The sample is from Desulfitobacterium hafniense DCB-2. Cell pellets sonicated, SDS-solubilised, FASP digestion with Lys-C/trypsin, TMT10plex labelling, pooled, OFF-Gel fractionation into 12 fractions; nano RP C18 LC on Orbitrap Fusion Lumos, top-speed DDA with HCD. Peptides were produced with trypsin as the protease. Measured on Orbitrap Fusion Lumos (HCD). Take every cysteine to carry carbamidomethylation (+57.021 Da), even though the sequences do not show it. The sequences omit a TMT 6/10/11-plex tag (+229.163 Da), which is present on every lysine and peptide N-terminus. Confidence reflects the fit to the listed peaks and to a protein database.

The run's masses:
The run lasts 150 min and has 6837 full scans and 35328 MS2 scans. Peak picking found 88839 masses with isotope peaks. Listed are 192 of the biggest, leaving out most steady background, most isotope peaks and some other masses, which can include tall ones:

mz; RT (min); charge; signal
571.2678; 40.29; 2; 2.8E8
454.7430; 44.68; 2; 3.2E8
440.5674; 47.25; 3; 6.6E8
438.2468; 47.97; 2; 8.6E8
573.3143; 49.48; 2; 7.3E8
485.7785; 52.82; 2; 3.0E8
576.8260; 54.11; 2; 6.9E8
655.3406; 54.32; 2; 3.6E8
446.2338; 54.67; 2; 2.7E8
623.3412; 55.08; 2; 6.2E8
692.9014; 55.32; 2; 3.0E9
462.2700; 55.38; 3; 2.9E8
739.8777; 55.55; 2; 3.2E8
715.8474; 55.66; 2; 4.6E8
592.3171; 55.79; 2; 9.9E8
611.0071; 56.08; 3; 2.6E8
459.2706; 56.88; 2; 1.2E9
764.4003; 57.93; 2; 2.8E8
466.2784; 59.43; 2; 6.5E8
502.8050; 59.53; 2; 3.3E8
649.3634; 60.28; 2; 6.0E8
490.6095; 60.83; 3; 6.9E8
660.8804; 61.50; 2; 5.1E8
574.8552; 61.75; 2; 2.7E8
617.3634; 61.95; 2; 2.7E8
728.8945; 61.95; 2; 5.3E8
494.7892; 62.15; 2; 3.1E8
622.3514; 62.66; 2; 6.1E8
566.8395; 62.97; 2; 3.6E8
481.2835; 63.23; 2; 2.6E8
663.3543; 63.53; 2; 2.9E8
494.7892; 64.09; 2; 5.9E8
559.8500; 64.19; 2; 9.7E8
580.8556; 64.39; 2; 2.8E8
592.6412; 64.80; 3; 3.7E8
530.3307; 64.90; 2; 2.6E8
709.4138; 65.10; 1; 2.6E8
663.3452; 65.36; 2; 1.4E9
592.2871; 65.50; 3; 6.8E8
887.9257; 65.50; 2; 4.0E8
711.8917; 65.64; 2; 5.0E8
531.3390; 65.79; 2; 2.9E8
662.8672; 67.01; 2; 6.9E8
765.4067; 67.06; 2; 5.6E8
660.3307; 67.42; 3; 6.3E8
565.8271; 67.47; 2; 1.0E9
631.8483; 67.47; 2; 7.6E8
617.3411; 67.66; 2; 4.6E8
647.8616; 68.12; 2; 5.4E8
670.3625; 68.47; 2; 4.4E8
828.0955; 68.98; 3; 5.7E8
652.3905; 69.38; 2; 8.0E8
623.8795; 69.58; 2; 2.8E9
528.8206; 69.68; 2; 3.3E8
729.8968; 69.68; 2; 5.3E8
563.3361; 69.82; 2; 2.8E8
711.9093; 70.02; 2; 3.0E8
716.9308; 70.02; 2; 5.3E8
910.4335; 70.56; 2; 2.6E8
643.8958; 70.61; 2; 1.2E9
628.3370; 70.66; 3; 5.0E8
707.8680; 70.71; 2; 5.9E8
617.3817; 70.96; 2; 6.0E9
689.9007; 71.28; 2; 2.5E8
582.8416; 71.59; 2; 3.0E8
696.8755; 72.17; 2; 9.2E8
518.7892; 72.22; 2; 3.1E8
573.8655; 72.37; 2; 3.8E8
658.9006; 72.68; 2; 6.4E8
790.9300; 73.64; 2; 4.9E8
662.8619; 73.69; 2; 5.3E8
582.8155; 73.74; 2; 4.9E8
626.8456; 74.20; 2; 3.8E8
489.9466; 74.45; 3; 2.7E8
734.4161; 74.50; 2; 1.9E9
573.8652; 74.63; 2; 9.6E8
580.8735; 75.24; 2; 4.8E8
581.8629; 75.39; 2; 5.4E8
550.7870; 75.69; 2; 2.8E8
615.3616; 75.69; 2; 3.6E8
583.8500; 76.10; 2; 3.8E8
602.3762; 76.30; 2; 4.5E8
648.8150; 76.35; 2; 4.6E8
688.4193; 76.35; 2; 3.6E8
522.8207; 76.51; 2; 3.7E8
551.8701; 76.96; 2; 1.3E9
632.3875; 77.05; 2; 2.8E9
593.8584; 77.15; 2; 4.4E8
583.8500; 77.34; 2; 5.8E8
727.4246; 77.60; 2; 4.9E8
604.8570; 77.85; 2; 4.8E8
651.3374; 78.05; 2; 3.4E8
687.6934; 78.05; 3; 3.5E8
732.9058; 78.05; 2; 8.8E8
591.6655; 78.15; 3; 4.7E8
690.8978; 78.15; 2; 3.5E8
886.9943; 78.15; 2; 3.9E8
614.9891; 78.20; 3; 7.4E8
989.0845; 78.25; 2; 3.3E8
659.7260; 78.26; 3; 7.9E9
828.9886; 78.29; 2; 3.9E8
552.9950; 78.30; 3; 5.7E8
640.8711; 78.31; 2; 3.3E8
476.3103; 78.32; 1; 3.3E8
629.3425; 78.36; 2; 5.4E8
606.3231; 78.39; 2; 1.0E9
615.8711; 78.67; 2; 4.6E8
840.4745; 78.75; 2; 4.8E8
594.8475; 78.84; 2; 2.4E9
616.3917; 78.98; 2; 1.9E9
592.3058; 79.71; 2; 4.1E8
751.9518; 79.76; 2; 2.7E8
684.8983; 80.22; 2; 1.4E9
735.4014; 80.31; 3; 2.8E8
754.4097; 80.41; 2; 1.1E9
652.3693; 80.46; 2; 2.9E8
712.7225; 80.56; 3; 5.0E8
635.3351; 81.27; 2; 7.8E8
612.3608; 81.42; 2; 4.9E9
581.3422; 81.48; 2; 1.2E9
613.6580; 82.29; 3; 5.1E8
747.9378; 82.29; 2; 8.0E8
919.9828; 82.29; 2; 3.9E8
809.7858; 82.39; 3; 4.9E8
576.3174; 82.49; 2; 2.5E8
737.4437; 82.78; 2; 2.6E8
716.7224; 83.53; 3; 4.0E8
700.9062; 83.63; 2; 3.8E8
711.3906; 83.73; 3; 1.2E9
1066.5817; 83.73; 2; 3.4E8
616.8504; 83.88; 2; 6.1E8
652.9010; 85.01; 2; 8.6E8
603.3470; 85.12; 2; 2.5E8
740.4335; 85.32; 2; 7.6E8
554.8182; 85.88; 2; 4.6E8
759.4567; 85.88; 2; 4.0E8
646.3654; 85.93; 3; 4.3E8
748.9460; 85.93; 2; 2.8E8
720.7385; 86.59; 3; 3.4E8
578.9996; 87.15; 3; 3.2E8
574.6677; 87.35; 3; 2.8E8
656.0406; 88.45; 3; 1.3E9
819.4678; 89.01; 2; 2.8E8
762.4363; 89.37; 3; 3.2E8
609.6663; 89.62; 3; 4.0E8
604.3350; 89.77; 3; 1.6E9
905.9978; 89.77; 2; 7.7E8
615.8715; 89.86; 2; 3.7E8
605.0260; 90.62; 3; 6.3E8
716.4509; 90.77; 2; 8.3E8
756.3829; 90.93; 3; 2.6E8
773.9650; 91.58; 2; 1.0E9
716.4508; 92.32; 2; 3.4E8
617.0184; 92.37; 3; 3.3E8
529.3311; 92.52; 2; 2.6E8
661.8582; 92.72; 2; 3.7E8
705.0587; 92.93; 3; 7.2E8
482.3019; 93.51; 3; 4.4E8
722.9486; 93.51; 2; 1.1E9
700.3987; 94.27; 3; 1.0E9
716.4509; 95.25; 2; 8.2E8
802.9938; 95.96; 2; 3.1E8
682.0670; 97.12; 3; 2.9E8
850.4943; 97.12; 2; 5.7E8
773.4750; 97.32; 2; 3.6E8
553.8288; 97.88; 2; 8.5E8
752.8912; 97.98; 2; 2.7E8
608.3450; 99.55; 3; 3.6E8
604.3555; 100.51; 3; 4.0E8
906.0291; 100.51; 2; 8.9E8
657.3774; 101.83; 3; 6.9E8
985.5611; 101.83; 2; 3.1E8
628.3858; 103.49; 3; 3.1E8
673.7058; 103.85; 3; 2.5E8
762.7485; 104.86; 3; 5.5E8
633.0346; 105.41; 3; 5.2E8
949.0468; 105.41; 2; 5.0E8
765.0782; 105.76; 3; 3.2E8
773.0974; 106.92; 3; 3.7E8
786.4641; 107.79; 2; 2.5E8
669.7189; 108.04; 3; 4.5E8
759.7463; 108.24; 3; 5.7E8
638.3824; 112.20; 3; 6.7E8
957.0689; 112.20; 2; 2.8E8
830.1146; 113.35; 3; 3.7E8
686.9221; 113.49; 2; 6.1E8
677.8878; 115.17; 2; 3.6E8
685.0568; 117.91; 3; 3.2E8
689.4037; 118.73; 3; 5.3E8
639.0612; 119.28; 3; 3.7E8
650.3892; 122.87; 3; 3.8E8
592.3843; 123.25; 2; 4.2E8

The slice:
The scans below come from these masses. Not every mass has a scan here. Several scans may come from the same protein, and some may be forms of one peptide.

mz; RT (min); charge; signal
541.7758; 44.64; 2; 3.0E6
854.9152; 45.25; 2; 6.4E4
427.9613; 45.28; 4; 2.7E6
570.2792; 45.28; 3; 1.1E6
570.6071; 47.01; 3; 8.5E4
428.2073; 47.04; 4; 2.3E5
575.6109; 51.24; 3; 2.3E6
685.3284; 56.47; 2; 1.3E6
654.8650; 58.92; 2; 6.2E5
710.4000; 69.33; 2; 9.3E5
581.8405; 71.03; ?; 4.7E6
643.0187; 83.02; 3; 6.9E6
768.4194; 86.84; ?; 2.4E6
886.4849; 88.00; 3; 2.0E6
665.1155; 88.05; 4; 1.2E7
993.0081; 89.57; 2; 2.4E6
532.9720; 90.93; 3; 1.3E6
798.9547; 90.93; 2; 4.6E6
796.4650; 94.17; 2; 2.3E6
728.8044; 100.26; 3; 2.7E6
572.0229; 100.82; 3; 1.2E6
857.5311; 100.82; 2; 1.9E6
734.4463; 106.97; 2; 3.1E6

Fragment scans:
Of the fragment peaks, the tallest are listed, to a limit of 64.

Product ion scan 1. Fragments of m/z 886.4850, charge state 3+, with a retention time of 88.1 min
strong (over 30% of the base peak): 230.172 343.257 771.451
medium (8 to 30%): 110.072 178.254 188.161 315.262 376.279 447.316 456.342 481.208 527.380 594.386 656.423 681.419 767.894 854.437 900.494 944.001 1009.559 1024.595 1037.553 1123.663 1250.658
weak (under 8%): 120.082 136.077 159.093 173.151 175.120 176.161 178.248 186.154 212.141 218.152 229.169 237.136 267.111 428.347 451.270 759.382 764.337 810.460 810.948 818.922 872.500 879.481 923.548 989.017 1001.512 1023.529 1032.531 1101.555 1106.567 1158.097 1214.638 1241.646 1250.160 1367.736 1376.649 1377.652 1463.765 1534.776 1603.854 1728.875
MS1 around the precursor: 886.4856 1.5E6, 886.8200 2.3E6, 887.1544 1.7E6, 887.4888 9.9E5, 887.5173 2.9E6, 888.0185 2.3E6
Peak annotations:
376.279: y(1)
447.316: y(2)
594.386: y(3)
681.419: y(4)
810.460: y(5)
923.548: y(6)
1024.595: y(7)
1123.663: y(8)
1367.736: y(10)
810.948: y(12)^2+
879.481: y(13)^2+
944.001: y(14)^2+
1001.512: y(15)^2+
1101.555: y(17)^2+
1158.097: y(18)^2+
343.257: b(1)
456.342: b(2)
527.380: b(3)
656.423: b(4)
771.451: b(5)
900.494: b(6)
1037.553: b(7)
1534.776: b(11)
767.894: b(11)^2+
989.017: b(15)^2+
1032.531: b(16)^2+
1603.854: y(12)-NH3
759.382: b(11)-NH3^2+
1023.529: b(16)-H2O^2+
315.262: a(1)
428.347: a(2)
872.500: a(6)
1009.559: a(7)
267.111: EH internal
110.072: imm. H
120.082: imm. F
230.172: tag ion
Proposed peptide: LIAEDEHPREDVTLESFAK, probability 99%

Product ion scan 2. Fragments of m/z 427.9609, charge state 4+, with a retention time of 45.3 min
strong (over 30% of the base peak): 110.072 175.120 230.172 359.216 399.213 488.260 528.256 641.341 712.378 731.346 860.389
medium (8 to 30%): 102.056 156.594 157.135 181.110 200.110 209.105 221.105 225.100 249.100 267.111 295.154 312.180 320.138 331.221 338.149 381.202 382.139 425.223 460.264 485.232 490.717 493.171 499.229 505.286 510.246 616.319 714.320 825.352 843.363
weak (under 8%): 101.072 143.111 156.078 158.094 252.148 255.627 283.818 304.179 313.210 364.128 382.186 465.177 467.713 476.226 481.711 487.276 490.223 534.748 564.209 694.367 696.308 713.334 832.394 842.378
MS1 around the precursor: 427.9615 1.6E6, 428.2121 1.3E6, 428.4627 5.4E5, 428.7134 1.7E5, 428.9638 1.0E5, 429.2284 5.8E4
Peak annotations:
175.120: y(1)
312.180: y(2)
156.594: y(2)^2+
399.213: y(3)
200.110: y(3)^2+
528.256: y(4)
641.341: y(5)
712.378: y(6)
425.223: y(7)^2+
283.818: y(7)^3+
359.216: b(1)
488.260: b(2)
616.319: b(3)
731.346: b(4)
860.389: b(5)
499.229: b(6)^2+
534.748: b(7)^2+
158.094: y(1)-NH3
295.154: y(2)-NH3
381.202: y(3)-H2O
382.186: y(3)-NH3
510.246: y(4)-H2O
255.627: y(4)-H2O^2+
694.367: y(6)-H2O
713.334: b(4)-H2O
714.320: b(4)-NH3
842.378: b(5)-H2O
843.363: b(5)-NH3
490.223: b(6)-H2O^2+
490.717: b(6)-NH3^2+
331.221: a(1)
460.264: a(2)
832.394: a(5)
181.110: HA-CO internal
209.105: HA internal
225.100: SH internal
249.100: EH-H2O internal
267.111: EH internal
320.138: EHA-H2O internal
338.149: EHA internal
364.128: DEH-H2O internal
382.139: DEH internal
101.072: imm. Q
102.056: imm. E
110.072: imm. H
230.172: tag ion
Proposed peptide: EEQDEHALESHR, probability 99%

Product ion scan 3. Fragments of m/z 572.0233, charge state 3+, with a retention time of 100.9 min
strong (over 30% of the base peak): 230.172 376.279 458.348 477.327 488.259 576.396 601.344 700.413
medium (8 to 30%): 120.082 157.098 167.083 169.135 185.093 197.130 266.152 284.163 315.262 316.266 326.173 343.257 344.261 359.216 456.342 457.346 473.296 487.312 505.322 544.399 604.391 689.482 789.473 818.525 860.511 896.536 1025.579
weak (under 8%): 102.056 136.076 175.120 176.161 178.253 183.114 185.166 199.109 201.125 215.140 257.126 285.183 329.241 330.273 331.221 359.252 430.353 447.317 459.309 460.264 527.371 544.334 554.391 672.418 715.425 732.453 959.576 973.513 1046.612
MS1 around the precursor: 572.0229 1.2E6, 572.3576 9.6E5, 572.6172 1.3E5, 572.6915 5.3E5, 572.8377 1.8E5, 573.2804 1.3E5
Peak annotations:
376.279: y(1)
477.327: y(2)
576.396: y(3)
689.482: y(4)
818.525: y(5)
359.216: b(1)
488.259: b(2)
601.344: b(3)
700.413: b(4)
896.536: b(6)
1025.579: b(7)
359.252: y(1)-NH3
331.221: a(1)
460.264: a(2)
672.418: a(4)
169.135: VP-CO internal
183.114: VT-H2O internal
197.130: VP internal
201.125: VT internal
326.173: PVE internal
102.056: imm. E
230.172: tag ion
Proposed peptide: EEIVPVEIVTK, probability 99%

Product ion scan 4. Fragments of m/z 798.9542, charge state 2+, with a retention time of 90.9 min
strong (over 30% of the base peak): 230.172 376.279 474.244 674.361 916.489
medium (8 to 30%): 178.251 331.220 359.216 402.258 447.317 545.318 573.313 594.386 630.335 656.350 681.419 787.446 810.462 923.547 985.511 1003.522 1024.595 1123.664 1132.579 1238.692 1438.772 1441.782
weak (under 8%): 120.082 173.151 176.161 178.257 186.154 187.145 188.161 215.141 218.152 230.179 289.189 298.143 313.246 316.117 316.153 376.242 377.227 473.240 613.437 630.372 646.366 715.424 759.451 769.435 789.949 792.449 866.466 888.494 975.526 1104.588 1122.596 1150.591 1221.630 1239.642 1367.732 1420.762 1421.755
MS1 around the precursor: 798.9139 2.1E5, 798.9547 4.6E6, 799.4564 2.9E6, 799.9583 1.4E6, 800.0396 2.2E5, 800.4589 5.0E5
Against scan 1, this peptide measures about 1060.54 Da lighter. Recurring here: scan 1's y(1), y(2), y(3), y(4), y(5), y(6), y(7) and y(8). Shifted by that mass: that scan's b(11) to 474.244 (b(2) here).
Peak annotations:
376.279: y(1)
447.317: y(2)
594.386: y(3)
681.419: y(4)
810.462: y(5)
923.547: y(6)
1024.595: y(7)
1123.664: y(8)
1238.692: y(9)
359.216: b(1)
474.244: b(2)
573.313: b(3)
674.361: b(4)
787.446: b(5)
916.489: b(6)
1003.522: b(7)
1150.591: b(8)
1221.630: b(9)
792.449: y(5)-H2O
656.350: b(4)-H2O
769.435: b(5)-H2O
985.511: b(7)-H2O
1132.579: b(8)-H2O
331.220: a(1)
545.318: a(3)
646.366: a(4)
759.451: a(5)
888.494: a(6)
975.526: a(7)
1122.596: a(8)
789.949: precursor-H2O^2+
187.145: TL-CO internal
215.141: TL internal
298.143: DVT-H2O internal
316.153: DVT internal
120.082: imm. F
230.172: tag ion
Proposed peptide: EDVTLESFAK, probability 99%

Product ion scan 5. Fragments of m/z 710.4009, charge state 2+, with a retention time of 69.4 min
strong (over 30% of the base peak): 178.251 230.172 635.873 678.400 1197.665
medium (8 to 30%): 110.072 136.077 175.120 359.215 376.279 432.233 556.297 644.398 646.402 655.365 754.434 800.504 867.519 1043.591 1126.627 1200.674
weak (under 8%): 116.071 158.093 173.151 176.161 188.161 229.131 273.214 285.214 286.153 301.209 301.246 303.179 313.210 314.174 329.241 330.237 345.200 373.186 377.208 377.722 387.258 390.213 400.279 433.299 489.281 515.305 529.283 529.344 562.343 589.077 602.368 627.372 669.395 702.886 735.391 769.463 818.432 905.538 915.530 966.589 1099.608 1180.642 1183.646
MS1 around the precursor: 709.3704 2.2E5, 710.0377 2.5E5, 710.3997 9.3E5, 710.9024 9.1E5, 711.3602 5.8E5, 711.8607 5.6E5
Peak annotations:
175.120: y(1)
303.179: y(3)
390.213: y(4)
489.281: y(5)
602.368: y(6)
800.504: y(8)
915.530: y(9)
1043.591: y(10)
377.208: b(1)
818.432: b(5)
158.093: y(1)-NH3
229.131: y(2)-NH3
286.153: y(3)-NH3
373.186: y(4)-NH3
556.297: b(3)-CH4SO
655.365: b(4)-CH4SO
754.434: b(5)-CH4SO
867.519: b(6)-CH4SO
966.589: b(7)-CH4SO
1099.608: b(8)-H2O
678.400: precursor-CH4SO^2+
230.172: tag ion
Proposed peptide: M[Oxidation]QDVVIVSGAR, probability 99%

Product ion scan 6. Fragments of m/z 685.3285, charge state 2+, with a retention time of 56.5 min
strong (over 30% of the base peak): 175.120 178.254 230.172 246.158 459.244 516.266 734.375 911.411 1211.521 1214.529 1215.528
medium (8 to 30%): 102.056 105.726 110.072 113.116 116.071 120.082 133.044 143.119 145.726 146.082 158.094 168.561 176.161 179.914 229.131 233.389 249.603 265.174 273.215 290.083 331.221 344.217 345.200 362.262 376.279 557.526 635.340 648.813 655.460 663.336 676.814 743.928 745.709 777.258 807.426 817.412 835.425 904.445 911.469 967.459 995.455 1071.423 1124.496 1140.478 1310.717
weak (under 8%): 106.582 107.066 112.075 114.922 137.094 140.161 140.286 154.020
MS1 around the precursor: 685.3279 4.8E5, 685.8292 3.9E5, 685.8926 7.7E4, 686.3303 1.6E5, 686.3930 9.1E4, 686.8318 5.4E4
Peak annotations:
175.120: y(1)
246.158: y(2)
911.411: y(8)
344.217: b(1)
459.244: b(2)
516.266: b(3)
663.336: b(4)
734.375: b(5)
835.425: b(6)
995.455: b(7)
1124.496: b(8)
158.094: y(1)-NH3
229.131: y(2)-NH3
817.412: b(6)-H2O
635.340: a(4)
807.426: a(6)
967.459: a(7)
676.814: precursor-NH3^2+
102.056: imm. E
120.082: imm. F
133.044: imm. C(cam)
230.172: tag ion
Proposed peptide: NDGFATCEAR, probability 99%

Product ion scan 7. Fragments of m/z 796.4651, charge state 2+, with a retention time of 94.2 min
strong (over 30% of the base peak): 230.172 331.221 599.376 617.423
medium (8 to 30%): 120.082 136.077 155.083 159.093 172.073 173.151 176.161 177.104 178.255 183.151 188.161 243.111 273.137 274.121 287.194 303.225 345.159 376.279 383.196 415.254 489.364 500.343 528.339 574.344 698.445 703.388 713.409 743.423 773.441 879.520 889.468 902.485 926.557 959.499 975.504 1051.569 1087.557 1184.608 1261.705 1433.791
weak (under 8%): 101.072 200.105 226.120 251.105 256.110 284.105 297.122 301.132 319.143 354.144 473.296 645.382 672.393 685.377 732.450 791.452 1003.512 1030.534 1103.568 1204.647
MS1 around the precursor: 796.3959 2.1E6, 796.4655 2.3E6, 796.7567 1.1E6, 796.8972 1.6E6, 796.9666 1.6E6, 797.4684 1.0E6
Peak annotations:
376.279: y(1)
489.364: y(2)
617.423: y(4)
732.450: y(5)
879.520: y(6)
1051.569: y(8)
1261.705: y(10)
331.221: b(1)
713.409: b(5)
975.504: b(7)
1103.568: b(9)
303.225: a(1)
383.196: PIGD internal
120.082: imm. F
230.172: tag ion
Proposed peptide: TPIGDFN[Deamidated]GALK, probability 99%

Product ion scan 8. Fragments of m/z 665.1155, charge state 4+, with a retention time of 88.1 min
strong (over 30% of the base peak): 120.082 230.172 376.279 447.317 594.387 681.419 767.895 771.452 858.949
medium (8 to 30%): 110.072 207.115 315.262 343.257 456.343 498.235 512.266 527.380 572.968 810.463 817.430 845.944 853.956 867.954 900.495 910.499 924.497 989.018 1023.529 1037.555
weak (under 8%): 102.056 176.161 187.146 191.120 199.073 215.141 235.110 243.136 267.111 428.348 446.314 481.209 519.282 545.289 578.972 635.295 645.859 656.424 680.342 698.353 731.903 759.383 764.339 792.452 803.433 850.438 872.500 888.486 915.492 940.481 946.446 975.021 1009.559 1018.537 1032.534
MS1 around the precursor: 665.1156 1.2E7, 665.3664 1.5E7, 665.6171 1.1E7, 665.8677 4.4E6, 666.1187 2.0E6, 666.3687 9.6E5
Same neutral mass as scan 1, in a different charge state and at about the same time. The peaks in common include that scan's b(11)^2+, b(15)^2+, b(16)^2+, y(1), y(2), y(3), y(4) and y(5).
Peak annotations:
376.279: y(1)
447.317: y(2)
594.387: y(3)
681.419: y(4)
810.463: y(5)
343.257: b(1)
456.343: b(2)
527.380: b(3)
656.424: b(4)
771.452: b(5)
900.495: b(6)
1037.555: b(7)
519.282: b(7)^2+
645.859: b(9)^2+
767.895: b(11)^2+
512.266: b(11)^3+
817.430: b(12)^2+
545.289: b(12)^3+
867.954: b(13)^2+
578.972: b(13)^3+
924.497: b(14)^2+
989.018: b(15)^2+
1032.534: b(16)^2+
792.452: y(5)-H2O
759.383: b(11)-NH3^2+
858.949: b(13)-H2O^2+
915.492: b(14)-H2O^2+
1023.529: b(16)-H2O^2+
315.262: a(1)
428.348: a(2)
872.500: a(6)
1009.559: a(7)
187.146: TL-CO internal
207.115: SF-CO internal
215.141: TL internal
235.110: SF internal
243.136: LE internal
267.111: EH internal
498.235: PRED internal
698.353: PREDVT internal
102.056: imm. E
110.072: imm. H
120.082: imm. F
230.172: tag ion
Proposed peptide: LIAEDEHPREDVTLESFAK, probability 99%

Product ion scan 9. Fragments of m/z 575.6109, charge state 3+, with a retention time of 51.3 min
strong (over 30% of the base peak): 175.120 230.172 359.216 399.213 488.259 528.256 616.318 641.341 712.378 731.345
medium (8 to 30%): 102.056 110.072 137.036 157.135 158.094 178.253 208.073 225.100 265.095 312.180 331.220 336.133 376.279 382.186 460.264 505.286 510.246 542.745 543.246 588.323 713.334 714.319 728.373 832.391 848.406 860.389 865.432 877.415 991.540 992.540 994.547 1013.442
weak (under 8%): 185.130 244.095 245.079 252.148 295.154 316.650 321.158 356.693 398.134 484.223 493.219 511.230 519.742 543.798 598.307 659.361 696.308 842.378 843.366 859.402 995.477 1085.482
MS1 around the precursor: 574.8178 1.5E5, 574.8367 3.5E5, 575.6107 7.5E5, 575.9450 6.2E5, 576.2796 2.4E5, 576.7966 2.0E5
Against scan 2, this peptide measures about 16.00 Da heavier. Shared peaks include scan 2's b(4), b(5), y(1), y(2), y(3), y(4), y(5) and y(6). Shifted by that mass, divided by the ion's charge: scan 2's b(7)^2+ to 542.745.
Peak annotations:
175.120: y(1)
312.180: y(2)
399.213: y(3)
528.256: y(4)
641.341: y(5)
712.378: y(6)
356.693: y(6)^2+
865.432: y(7)
359.216: b(1)
488.259: b(2)
616.318: b(3)
731.345: b(4)
860.389: b(5)
1013.442: b(6)
542.745: b(7)^2+
158.094: y(1)-NH3
295.154: y(2)-NH3
382.186: y(3)-NH3
510.246: y(4)-H2O
511.230: y(4)-NH3
848.406: y(7)-NH3
598.307: b(3)-H2O
713.334: b(4)-H2O
714.319: b(4)-NH3
842.378: b(5)-H2O
843.366: b(5)-NH3
331.220: a(1)
460.264: a(2)
588.323: a(3)
832.391: a(5)
157.135: AL-CO internal
185.130: AL internal
225.100: H[Oxidation]A internal
244.095: QD internal
245.079: DE internal
398.134: DEH[Oxidation] internal
102.056: imm. E
110.072: imm. H
230.172: tag ion
543.246: b(7)^2+ 13C
Proposed peptide: EEQDEH[Oxidation]ALESHR, probability 90%

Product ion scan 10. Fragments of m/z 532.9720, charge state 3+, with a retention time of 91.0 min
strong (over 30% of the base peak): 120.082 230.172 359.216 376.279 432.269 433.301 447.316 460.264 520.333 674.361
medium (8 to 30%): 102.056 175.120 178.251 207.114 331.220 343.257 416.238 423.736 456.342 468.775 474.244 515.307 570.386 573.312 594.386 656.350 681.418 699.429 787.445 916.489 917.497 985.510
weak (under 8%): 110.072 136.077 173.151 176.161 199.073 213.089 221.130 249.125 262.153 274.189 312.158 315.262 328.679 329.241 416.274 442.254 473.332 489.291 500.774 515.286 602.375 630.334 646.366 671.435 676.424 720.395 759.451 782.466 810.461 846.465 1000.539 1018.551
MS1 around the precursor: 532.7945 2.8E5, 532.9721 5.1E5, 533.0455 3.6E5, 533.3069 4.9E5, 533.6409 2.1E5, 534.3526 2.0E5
Same neutral mass as scan 4, in a different charge state and at about the same time. Recurring here: that scan's b(4), b(5), b(6), y(1), y(2), y(3), y(4) and y(5).
Peak annotations:
376.279: y(1)
447.316: y(2)
594.386: y(3)
681.418: y(4)
810.461: y(5)
359.216: b(1)
474.244: b(2)
573.312: b(3)
674.361: b(4)
787.445: b(5)
916.489: b(6)
656.350: b(4)-H2O
985.510: b(7)-H2O
331.220: a(1)
646.366: a(4)
759.451: a(5)
102.056: imm. E
120.082: imm. F
230.172: tag ion
917.497: b(6) 13C
Proposed peptide: EDVTLESFAK, probability 99%

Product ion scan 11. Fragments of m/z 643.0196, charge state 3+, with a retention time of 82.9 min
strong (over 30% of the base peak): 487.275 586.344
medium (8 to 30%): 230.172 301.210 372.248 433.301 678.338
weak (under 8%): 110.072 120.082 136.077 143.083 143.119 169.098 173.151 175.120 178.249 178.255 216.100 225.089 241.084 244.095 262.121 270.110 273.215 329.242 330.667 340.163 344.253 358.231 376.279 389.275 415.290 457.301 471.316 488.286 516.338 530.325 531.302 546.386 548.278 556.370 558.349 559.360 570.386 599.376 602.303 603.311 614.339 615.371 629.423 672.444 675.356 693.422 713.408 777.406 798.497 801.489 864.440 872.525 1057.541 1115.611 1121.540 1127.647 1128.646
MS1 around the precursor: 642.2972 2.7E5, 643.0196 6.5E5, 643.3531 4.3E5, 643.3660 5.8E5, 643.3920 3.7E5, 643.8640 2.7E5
Peak annotations:
376.279: y(1)
433.301: y(2)
546.386: y(3)
693.422: y(4)
301.210: b(1)
531.302: b(3)
678.338: b(4)
777.406: b(5)
864.440: b(6)
1121.540: b(8)
415.290: y(2)-H2O
629.423: y(4)-CH4SO
614.339: b(4)-CH4SO
713.408: b(5)-CH4SO
1057.541: b(8)-CH4SO
273.215: a(1)
230.172: tag ion
Proposed peptide: ATEM[Oxidation]VSQEIM[Oxidation]LGK, probability 99%

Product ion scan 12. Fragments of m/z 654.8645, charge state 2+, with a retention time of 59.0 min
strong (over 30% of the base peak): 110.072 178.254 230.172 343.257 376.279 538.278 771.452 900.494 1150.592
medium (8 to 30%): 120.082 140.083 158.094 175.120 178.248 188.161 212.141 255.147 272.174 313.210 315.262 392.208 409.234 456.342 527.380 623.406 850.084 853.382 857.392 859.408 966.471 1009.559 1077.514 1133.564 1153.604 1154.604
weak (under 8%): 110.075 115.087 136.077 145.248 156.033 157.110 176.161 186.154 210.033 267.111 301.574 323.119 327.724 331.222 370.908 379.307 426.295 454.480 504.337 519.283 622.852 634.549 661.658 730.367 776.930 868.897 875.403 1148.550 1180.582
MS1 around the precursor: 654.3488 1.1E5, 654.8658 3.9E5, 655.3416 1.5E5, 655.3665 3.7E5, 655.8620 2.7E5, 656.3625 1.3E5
Against scan 8, this peptide measures about 1348.72 Da lighter. Recurring here: that scan's b(1), b(2), b(3), b(5), b(6) and b(7)^2+.
Peak annotations:
175.120: y(1)
272.174: y(2)
409.234: y(3)
538.278: y(4)
853.382: y(7)
966.471: y(8)
343.257: b(1)
456.342: b(2)
527.380: b(3)
771.452: b(5)
900.494: b(6)
519.283: b(7)^2+
157.110: y(1)-H2O
158.094: y(1)-NH3
255.147: y(2)-NH3
392.208: y(3)-NH3
315.262: a(1)
110.072: imm. H
230.172: tag ion
Proposed peptide: LIAEDEHPR, probability 99%

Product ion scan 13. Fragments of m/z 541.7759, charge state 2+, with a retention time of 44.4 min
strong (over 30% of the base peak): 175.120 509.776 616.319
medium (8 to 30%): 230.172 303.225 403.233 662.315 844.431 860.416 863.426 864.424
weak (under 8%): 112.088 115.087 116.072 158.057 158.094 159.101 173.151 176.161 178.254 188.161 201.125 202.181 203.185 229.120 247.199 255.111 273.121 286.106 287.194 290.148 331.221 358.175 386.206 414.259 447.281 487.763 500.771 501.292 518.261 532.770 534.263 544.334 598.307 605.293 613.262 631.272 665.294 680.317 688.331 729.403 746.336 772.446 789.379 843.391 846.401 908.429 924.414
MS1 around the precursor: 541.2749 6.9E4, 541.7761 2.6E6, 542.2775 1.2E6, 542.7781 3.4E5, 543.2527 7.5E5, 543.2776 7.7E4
Peak annotations:
175.120: y(1)
290.148: y(2)
403.233: y(3)
518.261: y(4)
605.293: y(5)
331.221: b(1)
680.317: b(4)
908.429: b(6)
158.094: y(1)-NH3
273.121: y(2)-NH3
386.206: y(3)-NH3
688.331: y(6)-CH4SO
414.259: b(2)-CH4SO
501.292: b(3)-CH4SO
616.319: b(4)-CH4SO
729.403: b(5)-CH4SO
844.431: b(6)-CH4SO
303.225: a(1)
509.776: precursor-CH4SO^2+
532.770: precursor-H2O^2+
112.088: imm. R-NH3
230.172: tag ion
Proposed peptide: TM[Oxidation]SDIDR, probability 99%

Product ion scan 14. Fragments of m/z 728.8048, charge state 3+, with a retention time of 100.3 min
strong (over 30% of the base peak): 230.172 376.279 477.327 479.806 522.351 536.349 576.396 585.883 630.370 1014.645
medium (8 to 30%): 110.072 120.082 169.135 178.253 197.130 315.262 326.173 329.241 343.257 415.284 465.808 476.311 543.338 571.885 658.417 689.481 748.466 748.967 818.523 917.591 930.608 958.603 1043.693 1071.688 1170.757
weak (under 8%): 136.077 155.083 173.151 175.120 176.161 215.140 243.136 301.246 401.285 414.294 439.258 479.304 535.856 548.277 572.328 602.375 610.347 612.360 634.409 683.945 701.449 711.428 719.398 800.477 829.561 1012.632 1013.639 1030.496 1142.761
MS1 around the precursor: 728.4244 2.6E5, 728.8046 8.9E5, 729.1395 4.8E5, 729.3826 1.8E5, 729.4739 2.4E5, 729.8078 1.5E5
Compared with scan 3, this peptide measures about 470.34 Da heavier. Recurring here: that scan's y(1), y(2), y(3), y(4) and y(5). Moved by the same mass: that scan's b(1) to 829.561 (b(3) here), b(2) to 958.603 (b(4) here), b(3) to 1071.688 (b(5) here), b(4) to 1170.757 (b(6) here).
Peak annotations:
376.279: y(1)
477.327: y(2)
576.396: y(3)
689.481: y(4)
818.523: y(5)
917.591: y(6)
1014.645: y(7)
343.257: b(1)
829.561: b(3)
415.284: b(3)^2+
958.603: b(4)
479.806: b(4)^2+
1071.688: b(5)
536.349: b(5)^2+
1170.757: b(6)
585.883: b(6)^2+
634.409: b(7)^2+
683.945: b(8)^2+
748.466: b(9)^2+
315.262: a(1)
930.608: a(4)
1043.693: a(5)
1142.761: a(6)
169.135: VP-CO internal
197.130: VP internal
215.140: EI-CO internal
243.136: EI internal
326.173: PVE internal
439.258: EIVP internal
230.172: tag ion
748.967: b(9)^2+ 13C
Proposed peptide: LKEEIVPVEIVTK, probability 99%

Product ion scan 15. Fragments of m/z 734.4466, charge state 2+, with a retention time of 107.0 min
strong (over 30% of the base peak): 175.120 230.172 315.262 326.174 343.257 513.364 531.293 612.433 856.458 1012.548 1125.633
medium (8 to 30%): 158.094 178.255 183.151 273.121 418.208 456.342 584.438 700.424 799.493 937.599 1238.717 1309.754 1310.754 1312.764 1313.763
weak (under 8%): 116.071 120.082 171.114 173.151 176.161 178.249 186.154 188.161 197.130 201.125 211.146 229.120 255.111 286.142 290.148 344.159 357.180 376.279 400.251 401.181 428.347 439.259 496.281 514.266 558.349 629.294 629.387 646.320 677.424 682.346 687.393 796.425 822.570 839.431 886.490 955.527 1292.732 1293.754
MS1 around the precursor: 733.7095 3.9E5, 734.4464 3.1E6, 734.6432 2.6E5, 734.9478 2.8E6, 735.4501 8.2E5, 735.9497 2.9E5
Peak annotations:
175.120: y(1)
290.148: y(2)
418.208: y(4)
531.293: y(5)
646.320: y(6)
856.458: y(8)
955.527: y(9)
1012.548: y(10)
1125.633: y(11)
343.257: b(1)
456.342: b(2)
513.364: b(3)
612.433: b(4)
822.570: b(6)
937.599: b(7)
158.094: y(1)-NH3
273.121: y(2)-NH3
344.159: y(3)-NH3
401.181: y(4)-NH3
514.266: y(5)-NH3
629.294: y(6)-NH3
839.431: y(8)-NH3
315.262: a(1)
428.347: a(2)
584.438: a(4)
171.114: IG internal
183.151: PI-CO internal
197.130: VP internal
201.125: ID-CO internal
211.146: PI internal
229.120: ID internal
286.142: DLG internal
326.174: PID internal
357.180: DLGA internal
439.259: PIDL internal
496.281: PIDLG internal
230.172: tag ion
Proposed peptide: IIGVPIDLGADR, probability 99%

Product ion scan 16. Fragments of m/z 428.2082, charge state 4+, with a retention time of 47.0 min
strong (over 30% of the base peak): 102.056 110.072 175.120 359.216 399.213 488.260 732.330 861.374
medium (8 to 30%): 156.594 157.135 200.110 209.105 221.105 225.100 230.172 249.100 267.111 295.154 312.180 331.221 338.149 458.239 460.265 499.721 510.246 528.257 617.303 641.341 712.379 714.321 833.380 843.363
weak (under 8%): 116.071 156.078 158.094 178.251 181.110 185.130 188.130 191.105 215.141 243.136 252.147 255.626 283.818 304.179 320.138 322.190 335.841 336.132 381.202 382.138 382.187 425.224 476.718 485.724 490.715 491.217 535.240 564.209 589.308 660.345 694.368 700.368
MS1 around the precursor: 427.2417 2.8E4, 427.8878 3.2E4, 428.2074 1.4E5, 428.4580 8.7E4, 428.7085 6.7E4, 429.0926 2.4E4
Relative to scan 2, this peptide measures about 0.99 Da heavier. The peaks in common include scan 2's y(2)^2+, y(3), y(3)^2+, y(4), y(5), y(6), y(7)^2+ and y(7)^3+. Shifted by that mass, divided by the ion's charge: scan 2's b(3) to 617.303, b(4) to 732.330, b(5) to 861.374, b(6)^2+ to 499.721, b(7)^2+ to 535.240.
Peak annotations:
175.120: y(1)
312.180: y(2)
156.594: y(2)^2+
399.213: y(3)
200.110: y(3)^2+
528.257: y(4)
641.341: y(5)
712.379: y(6)
425.224: y(7)^2+
283.818: y(7)^3+
359.216: b(1)
488.260: b(2)
617.303: b(3)
732.330: b(4)
861.374: b(5)
499.721: b(6)^2+
535.240: b(7)^2+
158.094: y(1)-NH3
295.154: y(2)-NH3
381.202: y(3)-H2O
382.187: y(3)-NH3
191.105: y(3)-H2O^2+
510.246: y(4)-H2O
255.626: y(4)-H2O^2+
694.368: y(6)-H2O
714.321: b(4)-H2O
843.363: b(5)-H2O
490.715: b(6)-H2O^2+
331.221: a(1)
460.265: a(2)
589.308: a(3)
833.380: a(5)
157.135: AL-CO internal
181.110: HA-CO internal
185.130: AL internal
209.105: HA internal
215.141: LE-CO internal
225.100: SH internal
243.136: LE internal
249.100: EH-H2O internal
267.111: EH internal
320.138: EHA-H2O internal
322.190: HAL internal
338.149: EHA internal
382.138: DEH internal
102.056: imm. E
110.072: imm. H
230.172: tag ion
491.217: b(6)-H2O^2+ 13C
Proposed peptide: EEQ[Deamidated]DEHALESHR, probability 99%

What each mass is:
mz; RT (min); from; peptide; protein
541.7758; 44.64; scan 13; TM[Oxidation]SDIDR; Arginase (B8FW33)
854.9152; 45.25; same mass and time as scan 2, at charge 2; EEQDEHALESHR; Acetyl-CoA acetyltransferase (B8FQA2)
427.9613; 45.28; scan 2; EEQDEHALESHR; Acetyl-CoA acetyltransferase (B8FQA2)
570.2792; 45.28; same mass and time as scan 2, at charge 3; EEQDEHALESHR; Acetyl-CoA acetyltransferase (B8FQA2)
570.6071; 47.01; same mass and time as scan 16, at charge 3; EEQ[Deamidated]DEHALESHR; Acetyl-CoA acetyltransferase (B8FQA2)
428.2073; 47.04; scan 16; EEQ[Deamidated]DEHALESHR; Acetyl-CoA acetyltransferase (B8FQA2)
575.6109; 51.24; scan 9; EEQDEH[Oxidation]ALESHR; Acetyl-CoA acetyltransferase (B8FQA2)
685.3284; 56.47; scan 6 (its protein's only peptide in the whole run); NDGFATCEAR; Heme response regulator HssR (B8FPX2) (rests on one peptide)
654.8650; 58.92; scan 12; LIAEDEHPR; Acetyl-CoA acetyltransferase (B8FQA2)
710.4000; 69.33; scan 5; M[Oxidation]QDVVIVSGAR; Acetyl-CoA acetyltransferase (B8FQA2)
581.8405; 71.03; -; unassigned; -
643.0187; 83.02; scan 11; ATEM[Oxidation]VSQEIM[Oxidation]LGK; Acetyl-CoA acetyltransferase (B8FQA2)
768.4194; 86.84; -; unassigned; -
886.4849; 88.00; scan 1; LIAEDEHPREDVTLESFAK; Acetyl-CoA acetyltransferase (B8FQA2)
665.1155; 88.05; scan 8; LIAEDEHPREDVTLESFAK; Acetyl-CoA acetyltransferase (B8FQA2)
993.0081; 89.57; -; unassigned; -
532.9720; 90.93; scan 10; EDVTLESFAK; Acetyl-CoA acetyltransferase (B8FQA2)
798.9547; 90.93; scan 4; EDVTLESFAK; Acetyl-CoA acetyltransferase (B8FQA2)
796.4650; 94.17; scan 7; TPIGDFN[Deamidated]GALK; Acetyl-CoA acetyltransferase (B8FQA2)
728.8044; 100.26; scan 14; LKEEIVPVEIVTK; Acetyl-CoA acetyltransferase (B8FQA2)
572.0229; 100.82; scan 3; EEIVPVEIVTK; Acetyl-CoA acetyltransferase (B8FQA2)
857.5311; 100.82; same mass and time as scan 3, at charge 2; EEIVPVEIVTK; Acetyl-CoA acetyltransferase (B8FQA2)
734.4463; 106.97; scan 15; IIGVPIDLGADR; Arginase (B8FW33)

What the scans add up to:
- Scans 1, 2, 3, 4, 5, 7, 8, 9, 10, 11, 12, 14 and 16: 9 peptides of Acetyl-CoA acetyltransferase (Dhaf_3545, B8FQA2). These scans cover residues 1-22, 94-106, 173-184, 195-207 and 212-230 of its 393 residues.
- Scans 13 and 15: 2 peptides of Arginase (Dhaf_0755, B8FW33). These scans cover residues 8-19 and 195-201 of its 301 residues.